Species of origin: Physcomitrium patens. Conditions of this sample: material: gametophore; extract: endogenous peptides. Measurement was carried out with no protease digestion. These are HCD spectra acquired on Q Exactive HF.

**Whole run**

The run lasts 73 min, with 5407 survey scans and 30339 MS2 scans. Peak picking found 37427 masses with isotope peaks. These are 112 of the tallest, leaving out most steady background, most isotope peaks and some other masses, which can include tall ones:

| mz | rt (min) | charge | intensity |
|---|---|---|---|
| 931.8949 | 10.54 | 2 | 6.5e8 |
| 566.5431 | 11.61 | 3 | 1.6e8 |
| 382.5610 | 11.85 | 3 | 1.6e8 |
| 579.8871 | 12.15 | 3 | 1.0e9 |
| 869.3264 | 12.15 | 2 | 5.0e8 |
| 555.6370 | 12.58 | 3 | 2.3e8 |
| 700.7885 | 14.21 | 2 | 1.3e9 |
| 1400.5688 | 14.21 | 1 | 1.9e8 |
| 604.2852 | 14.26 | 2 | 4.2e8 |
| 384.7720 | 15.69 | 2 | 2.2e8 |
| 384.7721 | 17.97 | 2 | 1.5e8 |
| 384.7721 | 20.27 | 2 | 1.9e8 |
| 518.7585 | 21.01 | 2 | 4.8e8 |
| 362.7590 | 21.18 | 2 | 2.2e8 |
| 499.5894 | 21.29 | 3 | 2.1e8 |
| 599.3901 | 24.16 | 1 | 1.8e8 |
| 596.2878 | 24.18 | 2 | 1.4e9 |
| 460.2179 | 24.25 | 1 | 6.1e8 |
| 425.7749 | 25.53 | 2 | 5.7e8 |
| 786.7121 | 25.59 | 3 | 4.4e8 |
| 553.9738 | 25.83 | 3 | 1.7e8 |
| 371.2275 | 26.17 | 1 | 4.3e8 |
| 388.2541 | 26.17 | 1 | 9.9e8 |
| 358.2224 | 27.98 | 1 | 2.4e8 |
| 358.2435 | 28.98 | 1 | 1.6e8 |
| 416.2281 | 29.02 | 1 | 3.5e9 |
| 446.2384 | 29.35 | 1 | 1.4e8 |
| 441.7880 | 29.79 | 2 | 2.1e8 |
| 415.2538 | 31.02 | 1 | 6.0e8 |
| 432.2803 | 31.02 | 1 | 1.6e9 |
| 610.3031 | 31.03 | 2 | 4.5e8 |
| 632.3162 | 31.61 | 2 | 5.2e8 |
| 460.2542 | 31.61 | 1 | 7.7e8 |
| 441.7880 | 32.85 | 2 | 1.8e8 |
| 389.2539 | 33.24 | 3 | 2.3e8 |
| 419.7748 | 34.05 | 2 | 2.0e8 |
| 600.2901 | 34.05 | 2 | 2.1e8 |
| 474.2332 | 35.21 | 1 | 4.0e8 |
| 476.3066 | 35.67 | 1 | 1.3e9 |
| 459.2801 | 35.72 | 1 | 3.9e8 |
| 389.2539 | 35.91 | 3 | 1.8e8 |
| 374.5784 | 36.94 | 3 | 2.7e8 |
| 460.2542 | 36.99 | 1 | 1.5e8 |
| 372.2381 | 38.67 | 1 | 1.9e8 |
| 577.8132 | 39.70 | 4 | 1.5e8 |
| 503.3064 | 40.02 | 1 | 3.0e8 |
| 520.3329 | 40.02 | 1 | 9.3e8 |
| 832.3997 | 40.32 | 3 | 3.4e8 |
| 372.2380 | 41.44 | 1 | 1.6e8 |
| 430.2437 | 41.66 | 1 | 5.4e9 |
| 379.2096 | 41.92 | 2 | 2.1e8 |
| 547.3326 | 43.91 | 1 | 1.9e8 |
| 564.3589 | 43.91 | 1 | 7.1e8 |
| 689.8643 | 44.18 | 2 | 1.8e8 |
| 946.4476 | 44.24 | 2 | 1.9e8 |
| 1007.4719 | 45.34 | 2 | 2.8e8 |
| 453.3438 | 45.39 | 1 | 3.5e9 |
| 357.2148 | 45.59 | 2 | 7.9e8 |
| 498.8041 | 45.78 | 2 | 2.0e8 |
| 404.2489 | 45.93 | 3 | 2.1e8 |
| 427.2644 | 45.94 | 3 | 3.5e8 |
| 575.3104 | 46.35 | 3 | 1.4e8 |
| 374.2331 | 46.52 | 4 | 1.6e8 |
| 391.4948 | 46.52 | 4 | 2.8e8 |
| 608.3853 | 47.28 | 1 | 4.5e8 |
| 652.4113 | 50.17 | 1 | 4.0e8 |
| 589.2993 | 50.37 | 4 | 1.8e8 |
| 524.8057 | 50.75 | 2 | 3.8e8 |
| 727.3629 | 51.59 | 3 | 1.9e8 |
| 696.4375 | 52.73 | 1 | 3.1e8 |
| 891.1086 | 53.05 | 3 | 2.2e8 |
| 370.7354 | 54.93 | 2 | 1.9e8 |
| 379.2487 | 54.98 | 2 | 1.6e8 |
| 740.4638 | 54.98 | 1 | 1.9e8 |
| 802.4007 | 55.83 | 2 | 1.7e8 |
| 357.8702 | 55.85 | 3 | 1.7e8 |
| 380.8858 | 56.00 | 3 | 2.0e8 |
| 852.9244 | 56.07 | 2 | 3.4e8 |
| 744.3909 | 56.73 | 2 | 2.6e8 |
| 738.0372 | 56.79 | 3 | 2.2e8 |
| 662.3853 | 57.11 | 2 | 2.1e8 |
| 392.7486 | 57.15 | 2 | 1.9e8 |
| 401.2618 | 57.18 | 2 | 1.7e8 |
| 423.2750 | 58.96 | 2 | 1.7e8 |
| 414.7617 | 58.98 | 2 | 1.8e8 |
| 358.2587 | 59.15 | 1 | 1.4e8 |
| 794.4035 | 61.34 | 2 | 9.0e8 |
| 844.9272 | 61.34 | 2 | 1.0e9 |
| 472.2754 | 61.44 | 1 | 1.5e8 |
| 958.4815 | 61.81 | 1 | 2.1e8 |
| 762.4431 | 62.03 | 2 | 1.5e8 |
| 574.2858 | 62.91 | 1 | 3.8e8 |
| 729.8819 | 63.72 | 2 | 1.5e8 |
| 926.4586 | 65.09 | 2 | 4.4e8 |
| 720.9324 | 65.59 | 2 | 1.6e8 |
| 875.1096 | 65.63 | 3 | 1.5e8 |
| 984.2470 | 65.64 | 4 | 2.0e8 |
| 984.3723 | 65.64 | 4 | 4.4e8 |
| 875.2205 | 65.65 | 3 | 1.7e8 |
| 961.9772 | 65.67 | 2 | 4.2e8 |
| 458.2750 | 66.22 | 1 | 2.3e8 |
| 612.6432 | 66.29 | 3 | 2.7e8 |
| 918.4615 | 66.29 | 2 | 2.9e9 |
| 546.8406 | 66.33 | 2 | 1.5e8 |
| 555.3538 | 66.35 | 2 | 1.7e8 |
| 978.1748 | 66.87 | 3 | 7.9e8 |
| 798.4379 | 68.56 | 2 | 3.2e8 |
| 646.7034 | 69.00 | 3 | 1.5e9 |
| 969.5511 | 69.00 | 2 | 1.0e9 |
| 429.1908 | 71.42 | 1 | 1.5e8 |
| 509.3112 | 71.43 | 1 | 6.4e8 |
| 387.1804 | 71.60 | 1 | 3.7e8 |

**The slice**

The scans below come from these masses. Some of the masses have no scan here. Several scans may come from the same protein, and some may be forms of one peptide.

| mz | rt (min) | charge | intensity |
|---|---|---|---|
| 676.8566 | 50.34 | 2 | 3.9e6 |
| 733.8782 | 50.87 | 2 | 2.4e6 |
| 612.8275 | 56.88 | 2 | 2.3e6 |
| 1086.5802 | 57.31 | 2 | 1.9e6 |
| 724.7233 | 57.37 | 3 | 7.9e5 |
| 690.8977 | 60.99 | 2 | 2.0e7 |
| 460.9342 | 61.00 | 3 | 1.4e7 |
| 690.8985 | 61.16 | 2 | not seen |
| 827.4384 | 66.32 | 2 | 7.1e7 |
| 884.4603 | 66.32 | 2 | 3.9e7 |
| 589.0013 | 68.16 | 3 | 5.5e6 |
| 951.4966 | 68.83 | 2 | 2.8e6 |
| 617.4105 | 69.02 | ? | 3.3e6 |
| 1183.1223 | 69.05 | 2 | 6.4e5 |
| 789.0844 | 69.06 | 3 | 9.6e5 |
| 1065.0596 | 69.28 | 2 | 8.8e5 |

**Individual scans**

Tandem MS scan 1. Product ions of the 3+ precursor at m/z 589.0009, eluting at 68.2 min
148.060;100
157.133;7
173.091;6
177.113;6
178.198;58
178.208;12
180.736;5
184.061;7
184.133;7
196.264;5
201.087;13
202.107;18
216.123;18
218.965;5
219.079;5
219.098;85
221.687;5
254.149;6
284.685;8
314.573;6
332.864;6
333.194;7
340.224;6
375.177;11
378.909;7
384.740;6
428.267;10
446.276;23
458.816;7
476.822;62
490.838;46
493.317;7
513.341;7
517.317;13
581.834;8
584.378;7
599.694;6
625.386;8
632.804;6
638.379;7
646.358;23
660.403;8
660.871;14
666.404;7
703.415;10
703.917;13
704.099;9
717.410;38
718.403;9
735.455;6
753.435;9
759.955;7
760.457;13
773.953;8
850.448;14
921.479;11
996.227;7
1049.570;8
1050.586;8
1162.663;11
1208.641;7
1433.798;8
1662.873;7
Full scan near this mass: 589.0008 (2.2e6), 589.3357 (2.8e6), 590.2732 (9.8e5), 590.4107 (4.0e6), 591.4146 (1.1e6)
Potential peptides:
* GFKIAEGFAKIISAIAE [very strong, 99%]
Protein: Uncharacterized protein (LOC112291799, A0A2K1JIX3)
Peak identities: y_1 (148.060); y_2 (219.098); b_14 2+ (717.410); b_6 (646.358); b_4 (446.276); b_8 (850.448); y_2-H2O (201.087); b_5 (517.317); b_11 (1162.663); b_9 (921.479); b_4-H2O (428.267); b_15 2+ (773.953); b_10 (1049.570); b_14 (1433.798); b_11 2+ (581.834); b_12 2+ (638.379); b_3 (333.194)

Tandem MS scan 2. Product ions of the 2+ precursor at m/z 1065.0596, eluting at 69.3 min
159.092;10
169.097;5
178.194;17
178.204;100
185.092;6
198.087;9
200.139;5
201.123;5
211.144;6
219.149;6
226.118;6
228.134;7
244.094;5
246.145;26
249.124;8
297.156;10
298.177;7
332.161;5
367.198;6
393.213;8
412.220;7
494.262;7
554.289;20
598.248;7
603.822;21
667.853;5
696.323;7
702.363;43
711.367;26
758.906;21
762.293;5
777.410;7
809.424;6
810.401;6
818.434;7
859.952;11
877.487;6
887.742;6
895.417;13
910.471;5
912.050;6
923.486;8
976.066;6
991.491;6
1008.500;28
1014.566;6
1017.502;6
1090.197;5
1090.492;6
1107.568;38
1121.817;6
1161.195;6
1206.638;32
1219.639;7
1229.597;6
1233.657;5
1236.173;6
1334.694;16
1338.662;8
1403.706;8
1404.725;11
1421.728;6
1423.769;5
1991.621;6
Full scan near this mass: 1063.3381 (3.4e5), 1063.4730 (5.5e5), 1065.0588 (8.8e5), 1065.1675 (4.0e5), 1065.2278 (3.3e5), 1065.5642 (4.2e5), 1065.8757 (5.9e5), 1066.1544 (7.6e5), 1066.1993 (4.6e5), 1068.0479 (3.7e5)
Potential peptides:
* SPLPDADAQIVVQSLTTFVQ [very strong, 98%]
Protein: Uncharacterized protein (LOC112291799, A0A2K1JIX3)
Peak identities: b_11 (1107.568); b_12 (1206.638); b_10 (1008.500); y_2 (246.145); b_13 (1334.694); b_9 (895.417); b_14-H2O (1403.706); y_8 (923.486); y_3 (393.213); b_7 (696.323); y_4 (494.262); PDADAQ internal (598.248); y_2-H2O (228.134); b_3 (298.177); y_7-H2O (777.410); b_14 (1421.728); b_2 (185.092)

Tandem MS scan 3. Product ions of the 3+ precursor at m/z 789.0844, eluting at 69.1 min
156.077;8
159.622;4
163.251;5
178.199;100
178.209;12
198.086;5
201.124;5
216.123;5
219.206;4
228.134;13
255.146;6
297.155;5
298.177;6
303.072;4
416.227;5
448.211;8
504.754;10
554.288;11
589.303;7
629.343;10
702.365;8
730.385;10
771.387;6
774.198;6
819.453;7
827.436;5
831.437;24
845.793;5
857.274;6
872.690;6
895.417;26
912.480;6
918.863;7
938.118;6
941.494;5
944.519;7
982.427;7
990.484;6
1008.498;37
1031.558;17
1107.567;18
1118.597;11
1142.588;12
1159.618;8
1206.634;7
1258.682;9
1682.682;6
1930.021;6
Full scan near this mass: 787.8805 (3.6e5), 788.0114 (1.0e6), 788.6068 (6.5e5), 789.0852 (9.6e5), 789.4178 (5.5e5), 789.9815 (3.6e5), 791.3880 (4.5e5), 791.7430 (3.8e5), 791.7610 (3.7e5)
Compared with scan 2, this peptide measures about 236.13 Da heavier. Recurring here: scan 2's b_3, b_9, b_10, b_11 and b_12. Moved by the same mass: that scan's y_3 to 629.343 (y_5 here), y_4 to 730.385 (y_6 here), y_8 to 1159.618 (y_10 here).
Potential peptides:
* SPLPDADAQIVVQSLTTFVQVH [very strong, 99%]
Protein: Uncharacterized protein (LOC112291799, A0A2K1JIX3)
Peak identities: b_10 (1008.498); b_9 (895.417); y_7 (831.437); b_11 (1107.567); y_9 (1031.558); VQ internal (228.134); y_10-NH3 (1142.588); y_6 (730.385); y_5 (629.343); y_11 (1258.682); y_1 (156.077); y_10 (1159.618); y_8 (944.519); b_12 (1206.634); b_10-H2O (990.484); b_3 (298.177); y_2 (255.146); y_7 2+ (416.227); SL internal (201.124)

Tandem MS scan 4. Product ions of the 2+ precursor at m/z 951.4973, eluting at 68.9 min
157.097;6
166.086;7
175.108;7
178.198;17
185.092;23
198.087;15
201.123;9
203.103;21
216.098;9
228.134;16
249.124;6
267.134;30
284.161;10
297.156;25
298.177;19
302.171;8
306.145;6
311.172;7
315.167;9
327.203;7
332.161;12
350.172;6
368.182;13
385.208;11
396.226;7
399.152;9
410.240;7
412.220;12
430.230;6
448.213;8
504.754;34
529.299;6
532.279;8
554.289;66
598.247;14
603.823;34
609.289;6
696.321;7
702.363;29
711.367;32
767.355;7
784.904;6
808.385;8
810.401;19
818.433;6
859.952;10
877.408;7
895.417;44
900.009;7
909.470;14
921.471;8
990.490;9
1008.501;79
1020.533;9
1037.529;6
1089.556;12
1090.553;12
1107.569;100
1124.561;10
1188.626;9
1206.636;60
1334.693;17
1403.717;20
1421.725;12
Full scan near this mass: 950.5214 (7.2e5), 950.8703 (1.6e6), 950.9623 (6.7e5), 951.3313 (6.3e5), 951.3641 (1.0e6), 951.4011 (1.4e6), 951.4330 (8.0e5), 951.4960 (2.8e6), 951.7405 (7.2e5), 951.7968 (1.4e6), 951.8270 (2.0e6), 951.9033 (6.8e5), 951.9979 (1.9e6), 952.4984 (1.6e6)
Against scan 2, this peptide measures about 227.12 Da lighter. Shared peaks include that scan's b_3, b_7, b_9, b_10, b_11, b_12, b_13 and b_14. Moved by the same mass: scan 2's y_3 to 166.086 (y_1 here), y_4 to 267.134 (y_2 here).
Potential peptides:
* SPLPDADAQIVVQSLTTF [very strong, 98%]
Protein: Uncharacterized protein (LOC112291799, A0A2K1JIX3)
Peak identities: b_11 (1107.569); b_10 (1008.501); b_12 (1206.636); b_9 (895.417); y_2 (267.134); VQS-H2O internal (297.156); b_2 (185.092); TT internal (203.103); b_14-H2O (1403.717); b_3 (298.177); b_13 (1334.693); VQ internal (228.134); QS-H2O internal (198.087); PDADAQ internal (598.247); y_3 (368.182); b_14 (1421.725); b_11-H2O iso1 (1090.553); b_11-H2O (1089.556); SLT-H2O internal (284.161); b_10-H2O (990.490); SL internal (201.123); PDAD internal (399.152); QS internal (216.098); b_12-H2O (1188.626); VQS internal (315.167); SLT internal (302.171); b_7 (696.321); b_8 (767.355); y_1 (166.086); b_9-H2O (877.408); VVQ internal (327.203); TT-CO internal (175.108); a_2 (157.097); PLPDAD internal (609.289); y_2-H2O (249.124); y_3-H2O (350.172); QSLT internal (430.230)

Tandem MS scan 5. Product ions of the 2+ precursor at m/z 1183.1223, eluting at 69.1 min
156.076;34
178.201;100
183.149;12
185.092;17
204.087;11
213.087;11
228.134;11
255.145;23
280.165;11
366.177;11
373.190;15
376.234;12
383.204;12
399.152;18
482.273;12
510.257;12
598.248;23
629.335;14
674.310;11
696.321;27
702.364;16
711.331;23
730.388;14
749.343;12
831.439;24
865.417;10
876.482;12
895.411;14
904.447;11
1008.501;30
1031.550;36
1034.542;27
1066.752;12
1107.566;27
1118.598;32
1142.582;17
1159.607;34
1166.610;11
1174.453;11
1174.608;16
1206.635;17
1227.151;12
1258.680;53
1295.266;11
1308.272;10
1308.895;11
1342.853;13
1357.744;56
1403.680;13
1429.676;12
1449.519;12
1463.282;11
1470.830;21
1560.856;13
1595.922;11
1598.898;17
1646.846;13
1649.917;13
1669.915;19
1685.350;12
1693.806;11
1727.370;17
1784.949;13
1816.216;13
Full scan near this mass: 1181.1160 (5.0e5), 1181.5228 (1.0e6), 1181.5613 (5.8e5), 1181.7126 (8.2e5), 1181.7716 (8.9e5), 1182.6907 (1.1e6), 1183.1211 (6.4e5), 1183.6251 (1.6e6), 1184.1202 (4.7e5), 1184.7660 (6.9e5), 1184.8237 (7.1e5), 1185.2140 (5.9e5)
Same neutral mass as scan 3, at another charge and at about the same time. Recurring here: that scan's y_1, y_2, y_5, y_6, y_7, y_9, y_10 and y_11.
Potential peptides:
* SPLPDADAQIVVQSLTTFVQVH [very strong, 99%]
Protein: Uncharacterized protein (LOC112291799, A0A2K1JIX3)
Peak identities: y_12 (1357.744); y_11 (1258.680); y_9 (1031.550); y_10 (1159.607); y_1 (156.076); b_10 (1008.501); y_19 2+ (1034.542); b_7 (696.321); b_11 (1107.566); y_7 (831.439); PDADAQ internal (598.248); y_2 (255.145); y_13 (1470.830); y_15 (1669.915); PDAD internal (399.152); b_2 (185.092); y_10-NH3 (1142.582); y_14 (1598.898); b_12 (1206.635); parent-NH3 2+ (1174.608); y_5 (629.335); b_9 (895.411); y_6 (730.388); y_16 (1784.949); b_8-H2O (749.343); y_4 (482.273); y_3 (383.204); b_5 (510.257); b_3-H2O (280.165); VQ internal (228.134); PD internal (213.087); y_3-NH3 (366.177)

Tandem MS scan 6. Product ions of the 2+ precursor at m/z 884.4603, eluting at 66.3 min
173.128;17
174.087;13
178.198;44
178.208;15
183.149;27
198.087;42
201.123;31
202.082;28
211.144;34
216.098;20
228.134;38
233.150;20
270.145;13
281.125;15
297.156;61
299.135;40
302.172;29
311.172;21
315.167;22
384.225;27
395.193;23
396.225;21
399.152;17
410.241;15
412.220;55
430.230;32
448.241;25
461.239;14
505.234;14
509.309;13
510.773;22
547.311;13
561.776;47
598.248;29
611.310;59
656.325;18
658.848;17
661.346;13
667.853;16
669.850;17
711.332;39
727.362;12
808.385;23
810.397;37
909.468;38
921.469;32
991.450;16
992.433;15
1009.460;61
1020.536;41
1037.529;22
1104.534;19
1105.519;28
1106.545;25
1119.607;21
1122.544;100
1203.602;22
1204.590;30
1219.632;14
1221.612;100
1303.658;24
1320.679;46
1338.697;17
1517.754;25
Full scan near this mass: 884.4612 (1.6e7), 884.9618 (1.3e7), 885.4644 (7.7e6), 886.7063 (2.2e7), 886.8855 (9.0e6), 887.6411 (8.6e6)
Potential peptides:
* NSPLPDADAQIVVQSLT [very strong, 99%]
Protein: Uncharacterized protein (LOC112291799, A0A2K1JIX3)
Peak identities: b_11 (1122.544); b_12 (1221.612); VQS-H2O internal (297.156); b_10 (1009.460); b_4 (412.220); b_13 (1320.679); QS-H2O internal (198.087); b_3 (299.135); VQ internal (228.134); PL internal (211.144); y_4-H2O (430.230); SL internal (201.123); b_12-NH3 (1204.590); PDADAQ internal (598.248); y_3-H2O (302.172); b_2 (202.082); b_11-NH3 (1105.519); PL-CO internal (183.149); a_4 (384.225); b_15-H2O (1517.754); y_4 (448.241); b_13-NH3 (1303.658); b_4-NH3 (395.193); VQS internal (315.167); b_12-H2O (1203.602); QS internal (216.098); y_2 (233.150); b_11-H2O (1104.534); PDAD internal (399.152); SL-CO internal (173.128); y_13-H2O (1338.697); b_10-H2O (991.450); b_10-NH3 (992.433); b_3-H2O (281.125); y_5 (547.311); a_2 (174.087)

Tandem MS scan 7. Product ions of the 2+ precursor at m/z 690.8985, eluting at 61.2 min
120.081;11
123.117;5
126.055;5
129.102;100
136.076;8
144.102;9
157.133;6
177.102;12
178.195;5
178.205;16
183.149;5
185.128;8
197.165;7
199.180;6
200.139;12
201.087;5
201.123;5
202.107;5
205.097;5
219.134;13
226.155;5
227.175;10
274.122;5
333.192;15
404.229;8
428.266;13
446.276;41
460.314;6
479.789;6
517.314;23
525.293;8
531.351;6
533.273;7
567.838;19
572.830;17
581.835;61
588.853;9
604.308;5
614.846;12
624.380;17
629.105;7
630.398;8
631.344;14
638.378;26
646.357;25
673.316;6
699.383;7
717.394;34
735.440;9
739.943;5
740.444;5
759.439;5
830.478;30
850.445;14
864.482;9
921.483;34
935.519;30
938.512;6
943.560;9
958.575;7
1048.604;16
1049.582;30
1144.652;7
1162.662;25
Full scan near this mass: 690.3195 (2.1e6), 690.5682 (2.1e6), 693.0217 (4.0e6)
Against scan 1, the neutral mass is about 384.20 Da lighter. Shared peaks include scan 1's b_5, b_6, b_8, b_9, b_10, b_11, b_11 2+ and b_12 2+.
Potential peptides:
* GFKIAEGFAKIIS [very strong, 99%]
Protein: Uncharacterized protein (LOC112291799, A0A2K1JIX3)
Peak identities: b_11 2+ (581.835); b_4 (446.276); b_9 (921.483); b_10 (1049.582); y_9 (935.519); b_12 2+ (638.378); b_6 (646.357); b_11 (1162.662); b_5 (517.314); b_11-H2O 2+ (572.830); y_10 (1048.604); b_3 (333.192); b_8 (850.445); y_2 (219.134); b_4-H2O (428.266); AK internal (200.139); a_2 (177.102); F immonium (120.081); II internal (227.175); y_7 (735.440); y_11 2+ (588.853); y_8 (864.482); IA internal (185.128); b_10 2+ (525.293); GFAK internal (404.229); b_11-H2O (1144.652); IA-CO internal (157.133); y_4 (460.314); II-CO internal (199.180); y_5 (531.351); b_2 (205.097); AE internal (201.087); y_2-H2O (201.123)

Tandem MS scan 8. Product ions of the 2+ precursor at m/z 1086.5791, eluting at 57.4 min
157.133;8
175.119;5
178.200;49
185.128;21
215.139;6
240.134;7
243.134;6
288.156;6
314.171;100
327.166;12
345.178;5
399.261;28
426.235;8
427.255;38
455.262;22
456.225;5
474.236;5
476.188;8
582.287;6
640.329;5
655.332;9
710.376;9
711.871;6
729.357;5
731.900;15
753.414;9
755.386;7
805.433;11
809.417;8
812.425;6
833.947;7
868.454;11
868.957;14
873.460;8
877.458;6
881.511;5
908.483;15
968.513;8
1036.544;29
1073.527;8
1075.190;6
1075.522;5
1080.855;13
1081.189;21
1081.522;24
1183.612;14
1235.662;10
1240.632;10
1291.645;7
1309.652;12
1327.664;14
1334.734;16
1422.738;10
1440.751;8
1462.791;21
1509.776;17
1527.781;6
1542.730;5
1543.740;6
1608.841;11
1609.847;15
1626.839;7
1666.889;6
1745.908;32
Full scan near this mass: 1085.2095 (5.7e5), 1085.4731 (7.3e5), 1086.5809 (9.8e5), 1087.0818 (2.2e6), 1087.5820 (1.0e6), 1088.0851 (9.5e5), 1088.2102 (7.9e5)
Potential peptides:
* IAEIPTQKPAADVQFGSLSVT [very strong, 99%]
Protein: Uncharacterized protein (LOC112291799, A0A2K1JIX3)
Peak identities: b_3 (314.171); b_4 (427.255); y_17 (1745.908); a_4 (399.261); PTQK internal (455.262); b_2 (185.128); b_14 (1462.791); b_13 (1334.734); b_14 2+ (731.900); b_15 (1609.847); b_17-H2O 2+ iso1 (868.957); PTQ internal (327.166); b_17-H2O 2+ (868.454); b_15 2+ (805.433); b_12 (1235.662); b_7 (753.414); y_7 (710.376); y_17 2+ (873.460); b_19-H2O 2+ (968.513); a_2 (157.133); b_16 2+ (833.947); PAA internal (240.134); y_13 (1291.645); y_3-H2O (288.156); b_17 2+ (877.458); b_16 (1666.889); PAADVQ internal (582.287); EI-CO internal (215.139); EI internal (243.134); GSLS internal (345.178); b_8 (881.511)

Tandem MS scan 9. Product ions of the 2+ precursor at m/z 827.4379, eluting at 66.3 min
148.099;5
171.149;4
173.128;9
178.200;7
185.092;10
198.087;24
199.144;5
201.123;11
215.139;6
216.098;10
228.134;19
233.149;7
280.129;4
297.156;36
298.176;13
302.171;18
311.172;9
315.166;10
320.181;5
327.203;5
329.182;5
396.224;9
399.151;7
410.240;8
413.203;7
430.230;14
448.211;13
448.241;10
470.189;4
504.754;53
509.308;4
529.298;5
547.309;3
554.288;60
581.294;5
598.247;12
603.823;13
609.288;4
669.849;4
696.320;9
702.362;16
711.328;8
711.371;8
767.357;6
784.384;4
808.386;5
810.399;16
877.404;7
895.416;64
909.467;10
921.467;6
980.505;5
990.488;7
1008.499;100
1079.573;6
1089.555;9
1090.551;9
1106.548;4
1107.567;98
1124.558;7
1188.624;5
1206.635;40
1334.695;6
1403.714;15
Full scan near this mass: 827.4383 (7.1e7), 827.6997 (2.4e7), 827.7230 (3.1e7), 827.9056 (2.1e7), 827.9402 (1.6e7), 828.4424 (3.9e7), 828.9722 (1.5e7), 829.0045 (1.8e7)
Compared with scan 6, this peptide measures about 114.04 Da lighter. Shared peaks include that scan's y_2, y_4 and y_5. Shifted by that mass: that scan's b_3 to 185.092 (b_2 here), b_4 to 298.176 (b_3 here), b_10 to 895.416 (b_9 here), b_11 to 1008.499 (b_10 here), b_12 to 1107.567 (b_11 here).
Potential peptides:
* SPLPDADAQIVVQSLT [very strong, 99%]
Protein: Uncharacterized protein (LOC112291799, A0A2K1JIX3)
Peak identities: b_10 (1008.499); b_11 (1107.567); b_9 (895.416); b_12 (1206.635); VQS-H2O internal (297.156); QS-H2O internal (198.087); VQ internal (228.134); y_3-H2O (302.171); b_14-H2O (1403.714); y_4-H2O (430.230); b_3 (298.176); PDADAQ internal (598.247); SL internal (201.123); QS internal (216.098); b_2 (185.092); y_4 (448.241); VQS internal (315.166); SL-CO internal (173.128); b_11-NH3 (1090.551); b_11-H2O (1089.555); b_7 (696.320); QSL-H2O internal (311.172); b_10-H2O (990.488); y_2 (233.149); b_9-H2O (877.404); PDAD internal (399.151); b_8 (767.357); y_2-H2O (215.139); b_13 (1334.695); a_11 (1079.573); VV internal (199.144); y_5-H2O (529.298); QSL internal (329.182); b_6 (581.294); b_12-H2O (1188.624); a_10 (980.505); VVQ internal (327.203); y_3 (320.181); PLPDAD internal (609.288); VV-CO internal (171.149); PDADA internal (470.189); y_5 (547.309)

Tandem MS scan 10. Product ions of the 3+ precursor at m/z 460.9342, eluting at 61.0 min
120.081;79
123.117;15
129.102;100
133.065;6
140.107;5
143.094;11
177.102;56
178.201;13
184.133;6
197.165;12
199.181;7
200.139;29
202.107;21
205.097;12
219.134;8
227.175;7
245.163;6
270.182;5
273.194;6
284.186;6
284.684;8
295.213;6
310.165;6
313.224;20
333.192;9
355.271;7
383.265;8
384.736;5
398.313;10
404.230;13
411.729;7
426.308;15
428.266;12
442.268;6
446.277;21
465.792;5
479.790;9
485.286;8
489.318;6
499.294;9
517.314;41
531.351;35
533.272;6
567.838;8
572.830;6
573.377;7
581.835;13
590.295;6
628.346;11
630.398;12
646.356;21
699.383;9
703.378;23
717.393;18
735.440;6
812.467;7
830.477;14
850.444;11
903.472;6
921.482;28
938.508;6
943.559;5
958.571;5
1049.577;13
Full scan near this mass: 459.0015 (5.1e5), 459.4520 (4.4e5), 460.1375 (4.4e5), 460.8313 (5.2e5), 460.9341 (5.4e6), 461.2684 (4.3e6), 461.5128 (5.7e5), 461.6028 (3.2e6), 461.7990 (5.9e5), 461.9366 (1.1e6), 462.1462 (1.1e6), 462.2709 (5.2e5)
Same neutral mass as scan 7, in a different charge state and at about the same time. Shared peaks include that scan's b_6, b_8, b_9, b_10, b_11 2+, y_2, y_5 and y_7.
Potential peptides:
* GFKIAEGFAKIIS [very strong, 99%]
Protein: Uncharacterized protein (LOC112291799, A0A2K1JIX3)
Peak identities: F immonium (120.081); a_2 (177.102); b_5 (517.314); y_5 (531.351); AK internal (200.139); b_9 (921.482); b_7 (703.378); b_4 (446.277); b_6 (646.356); KIA internal (313.224); AKII internal (426.308); b_10 (1049.577); GFAK internal (404.230); b_11 2+ (581.835); b_4-H2O (428.266); b_2 (205.097); b_8 (850.444); b_6-H2O (628.346); b_3 (333.192); y_2 (219.134); II-CO internal (199.181); II internal (227.175); KII internal (355.271); KIAE internal (442.268); y_7 (735.440); b_9-H2O (903.472); a_5 (489.318); b_11-H2O 2+ (572.830)

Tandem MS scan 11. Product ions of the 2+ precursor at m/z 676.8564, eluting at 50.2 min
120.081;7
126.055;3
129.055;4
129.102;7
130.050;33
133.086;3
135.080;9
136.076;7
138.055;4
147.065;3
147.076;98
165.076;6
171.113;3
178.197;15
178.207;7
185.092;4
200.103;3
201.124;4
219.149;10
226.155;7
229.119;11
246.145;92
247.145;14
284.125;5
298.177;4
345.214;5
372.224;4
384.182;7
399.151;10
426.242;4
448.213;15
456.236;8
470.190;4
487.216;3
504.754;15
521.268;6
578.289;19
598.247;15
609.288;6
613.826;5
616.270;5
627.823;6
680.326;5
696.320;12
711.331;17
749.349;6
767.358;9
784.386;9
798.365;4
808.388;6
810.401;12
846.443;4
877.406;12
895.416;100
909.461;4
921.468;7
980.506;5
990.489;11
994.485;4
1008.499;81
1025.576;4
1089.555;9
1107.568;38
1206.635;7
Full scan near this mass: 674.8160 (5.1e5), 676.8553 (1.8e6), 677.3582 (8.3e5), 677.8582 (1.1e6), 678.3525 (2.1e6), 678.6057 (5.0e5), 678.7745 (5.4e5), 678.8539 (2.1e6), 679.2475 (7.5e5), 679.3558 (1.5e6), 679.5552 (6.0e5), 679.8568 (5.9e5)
Compared with scan 9, this peptide measures about 301.16 Da lighter. Shared peaks include that scan's b_2, b_3, b_7, b_8, b_9, b_10, b_11 and b_12. Moved by the same mass: that scan's y_4 to 147.076 (y_1 here), y_5 to 246.145 (y_2 here).
Potential peptides:
* SPLPDADAQIVVQ [very strong, 99%]
Protein: Uncharacterized protein (LOC112291799, A0A2K1JIX3)
Peak identities: b_9 (895.416); y_1 (147.076); y_2 (246.145); b_10 (1008.499); b_11 (1107.568); y_1-NH3 (130.050); PDADAQ internal (598.247); b_7 (696.320); b_9-H2O (877.406); y_2-NH3 (229.119); b_10-H2O (990.489); PDAD internal (399.151); b_8 (767.358); b_11-H2O (1089.555); b_12 (1206.635); b_8-H2O (749.349); PLPDAD internal (609.288); a_10 (980.506); PDA internal (284.125); y_3 (345.214); b_2 (185.092); b_3 (298.177); PDADA internal (470.190); AQ internal (200.103)

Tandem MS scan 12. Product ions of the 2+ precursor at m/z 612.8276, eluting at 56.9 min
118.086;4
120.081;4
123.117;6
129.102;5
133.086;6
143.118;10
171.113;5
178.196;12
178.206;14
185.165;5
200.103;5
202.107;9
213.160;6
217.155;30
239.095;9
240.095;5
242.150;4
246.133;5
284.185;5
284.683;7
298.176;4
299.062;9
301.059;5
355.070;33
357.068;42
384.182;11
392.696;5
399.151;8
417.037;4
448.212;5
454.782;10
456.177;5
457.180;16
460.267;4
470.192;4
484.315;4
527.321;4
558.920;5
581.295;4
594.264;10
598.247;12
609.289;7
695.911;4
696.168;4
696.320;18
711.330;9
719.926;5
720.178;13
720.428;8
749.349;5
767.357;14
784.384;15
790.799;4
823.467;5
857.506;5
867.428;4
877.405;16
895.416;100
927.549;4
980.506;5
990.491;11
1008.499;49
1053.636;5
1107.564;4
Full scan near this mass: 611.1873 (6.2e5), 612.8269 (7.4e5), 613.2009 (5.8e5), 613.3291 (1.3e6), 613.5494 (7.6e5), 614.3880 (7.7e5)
Compared with scan 11, the neutral mass is about 128.06 Da lighter. Shared peaks include scan 11's b_3, b_7, b_8, b_9, b_10 and b_11. Moved by the same mass: scan 11's y_2 to 118.086 (y_1 here), y_3 to 217.155 (y_2 here).
Potential peptides:
* SPLPDADAQIVV [very strong, 99%]
Protein: Uncharacterized protein (LOC112291799, A0A2K1JIX3)
Peak identities: b_9 (895.416); b_10 (1008.499); y_2 (217.155); b_7 (696.320); b_9-H2O (877.405); b_8 (767.357); PDADAQ internal (598.247); b_10-H2O (990.491); PDAD internal (399.151); PLPDAD internal (609.289); a_10 (980.506); b_8-H2O (749.349); y_1 (118.086); b_6 (581.295); PDADA internal (470.192); b_11 (1107.564); b_3 (298.176)

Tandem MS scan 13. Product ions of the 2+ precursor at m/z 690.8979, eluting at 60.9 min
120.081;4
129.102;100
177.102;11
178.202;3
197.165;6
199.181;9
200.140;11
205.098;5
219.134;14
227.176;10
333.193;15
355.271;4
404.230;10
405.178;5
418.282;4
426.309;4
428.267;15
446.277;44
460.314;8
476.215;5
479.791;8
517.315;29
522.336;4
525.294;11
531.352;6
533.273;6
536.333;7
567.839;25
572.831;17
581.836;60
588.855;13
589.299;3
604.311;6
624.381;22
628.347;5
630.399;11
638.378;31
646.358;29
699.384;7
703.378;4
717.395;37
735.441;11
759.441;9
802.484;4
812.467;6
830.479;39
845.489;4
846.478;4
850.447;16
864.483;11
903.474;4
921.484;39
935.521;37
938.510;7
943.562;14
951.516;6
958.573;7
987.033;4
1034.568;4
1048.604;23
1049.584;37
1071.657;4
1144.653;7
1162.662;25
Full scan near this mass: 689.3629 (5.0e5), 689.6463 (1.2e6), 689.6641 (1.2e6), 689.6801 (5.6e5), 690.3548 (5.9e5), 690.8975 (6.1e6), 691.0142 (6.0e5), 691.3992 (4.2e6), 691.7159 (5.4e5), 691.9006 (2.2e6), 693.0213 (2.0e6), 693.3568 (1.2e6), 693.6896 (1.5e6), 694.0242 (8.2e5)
Same neutral mass as scan 10, in a different charge state and at about the same time. Shared peaks include that scan's b_7, b_8, b_9, b_10, b_11 2+, y_2, y_5 and y_7.
Potential peptides:
* GFKIAEGFAKIIS [very strong, 99%]
Protein: Uncharacterized protein (LOC112291799, A0A2K1JIX3)
Peak identities: b_11 2+ (581.836); b_4 (446.277); b_9 (921.484); b_10 (1049.584); y_9 (935.521); b_12 2+ (638.378); b_5 (517.315); b_6 (646.358); b_11 (1162.662); y_10 (1048.604); b_11-H2O 2+ (572.831); b_8 (850.447); b_3 (333.193); b_4-H2O (428.267); y_2 (219.134); y_11 2+ (588.855); b_10 2+ (525.294); AK internal (200.140); y_8 (864.483); y_7 (735.441); a_2 (177.102); II internal (227.176); GFAK internal (404.230); II-CO internal (199.181); y_4 (460.314); b_11-H2O (1144.653); y_5 (531.352); b_6-H2O (628.347); b_2 (205.098); AEGF internal (405.178); b_7 (703.378); a_4 (418.282); F immonium (120.081); KII internal (355.271); b_9-H2O (903.474); y_8-H2O (846.478); AKII internal (426.309)

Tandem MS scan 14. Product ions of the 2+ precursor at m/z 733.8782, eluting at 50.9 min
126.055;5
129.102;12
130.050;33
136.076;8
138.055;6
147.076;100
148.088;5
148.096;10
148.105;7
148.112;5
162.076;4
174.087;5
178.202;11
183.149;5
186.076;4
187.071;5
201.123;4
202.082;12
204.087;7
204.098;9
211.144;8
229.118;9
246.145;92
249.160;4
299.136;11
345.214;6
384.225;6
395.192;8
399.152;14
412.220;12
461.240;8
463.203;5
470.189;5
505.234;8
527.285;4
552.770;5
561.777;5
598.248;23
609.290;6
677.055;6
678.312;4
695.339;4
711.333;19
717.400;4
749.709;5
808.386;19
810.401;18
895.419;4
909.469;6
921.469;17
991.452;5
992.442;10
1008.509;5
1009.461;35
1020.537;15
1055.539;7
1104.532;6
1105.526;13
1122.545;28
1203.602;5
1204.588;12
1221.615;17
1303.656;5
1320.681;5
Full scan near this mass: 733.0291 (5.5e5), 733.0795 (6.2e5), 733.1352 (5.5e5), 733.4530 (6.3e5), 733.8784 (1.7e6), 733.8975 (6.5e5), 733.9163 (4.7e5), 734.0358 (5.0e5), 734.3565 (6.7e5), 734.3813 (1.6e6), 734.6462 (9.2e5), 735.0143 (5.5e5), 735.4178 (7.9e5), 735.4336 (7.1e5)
Compared with scan 11, this peptide measures about 114.04 Da heavier. Shared peaks include that scan's y_1, y_2 and y_3. Moved by the same mass: that scan's b_2 to 299.136 (b_3 here), b_3 to 412.220 (b_4 here), b_9 to 1009.461 (b_10 here), b_10 to 1122.545 (b_11 here), b_11 to 1221.615 (b_12 here).
Potential peptides:
* NSPLPDADAQIVVQ [very strong, 99%]
Protein: Uncharacterized protein (LOC112291799, A0A2K1JIX3)
Peak identities: y_1 (147.076); y_2 (246.145); b_10 (1009.461); y_1-NH3 (130.050); b_11 (1122.545); PDADAQ internal (598.248); b_12 (1221.615); PDAD internal (399.152); b_11-NH3 (1105.526); b_4 (412.220); b_2 (202.082); b_12-NH3 (1204.588); b_3 (299.136); b_10-NH3 (992.442); y_2-NH3 (229.118); b_4-NH3 (395.192); PL internal (211.144); y_10 (1055.539); a_4 (384.225); PLPDAD internal (609.290); b_11-H2O (1104.532); y_3 (345.214); b_13-NH3 (1303.656); DA internal (187.071); b_12-H2O (1203.602); PL-CO internal (183.149); PDADA internal (470.189); b_10-H2O (991.452); a_2 (174.087); b_13 (1320.681); b_7-NH3 (678.312); b_7 (695.339)

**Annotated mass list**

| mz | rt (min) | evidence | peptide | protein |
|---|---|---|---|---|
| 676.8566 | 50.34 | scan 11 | SPLPDADAQIVVQ | Uncharacterized protein (A0A2K1JIX3) |
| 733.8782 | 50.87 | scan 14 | NSPLPDADAQIVVQ | Uncharacterized protein (A0A2K1JIX3) |
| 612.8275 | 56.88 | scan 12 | SPLPDADAQIVV | Uncharacterized protein (A0A2K1JIX3) |
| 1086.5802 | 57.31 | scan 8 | IAEIPTQKPAADVQFGSLSVT | Uncharacterized protein (A0A2K1JIX3) |
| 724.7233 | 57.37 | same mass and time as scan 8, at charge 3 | IAEIPTQKPAADVQFGSLSVT | Uncharacterized protein (A0A2K1JIX3) |
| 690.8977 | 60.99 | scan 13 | GFKIAEGFAKIIS | Uncharacterized protein (A0A2K1JIX3) |
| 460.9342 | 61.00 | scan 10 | GFKIAEGFAKIIS | Uncharacterized protein (A0A2K1JIX3) |
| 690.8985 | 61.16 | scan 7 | GFKIAEGFAKIIS | Uncharacterized protein (A0A2K1JIX3) |
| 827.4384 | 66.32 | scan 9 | SPLPDADAQIVVQSLT | Uncharacterized protein (A0A2K1JIX3) |
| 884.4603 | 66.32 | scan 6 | NSPLPDADAQIVVQSLT | Uncharacterized protein (A0A2K1JIX3) |
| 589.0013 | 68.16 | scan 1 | GFKIAEGFAKIISAIAE | Uncharacterized protein (A0A2K1JIX3) |
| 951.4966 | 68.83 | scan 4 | SPLPDADAQIVVQSLTTF | Uncharacterized protein (A0A2K1JIX3) |
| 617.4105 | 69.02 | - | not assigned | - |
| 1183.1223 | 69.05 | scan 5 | SPLPDADAQIVVQSLTTFVQVH | Uncharacterized protein (A0A2K1JIX3) |
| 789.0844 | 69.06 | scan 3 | SPLPDADAQIVVQSLTTFVQVH | Uncharacterized protein (A0A2K1JIX3) |
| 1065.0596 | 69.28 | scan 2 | SPLPDADAQIVVQSLTTFVQ | Uncharacterized protein (A0A2K1JIX3) |

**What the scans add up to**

- Scans 1, 2, 3, 4, 5, 6, 7, 8, 9, 10, 11, 12, 13 and 14: 11 peptides of Uncharacterized protein (LOC112291799, A0A2K1JIX3). These scans cover residues 232-248, 262-284 and 326-346 of its 543 residues.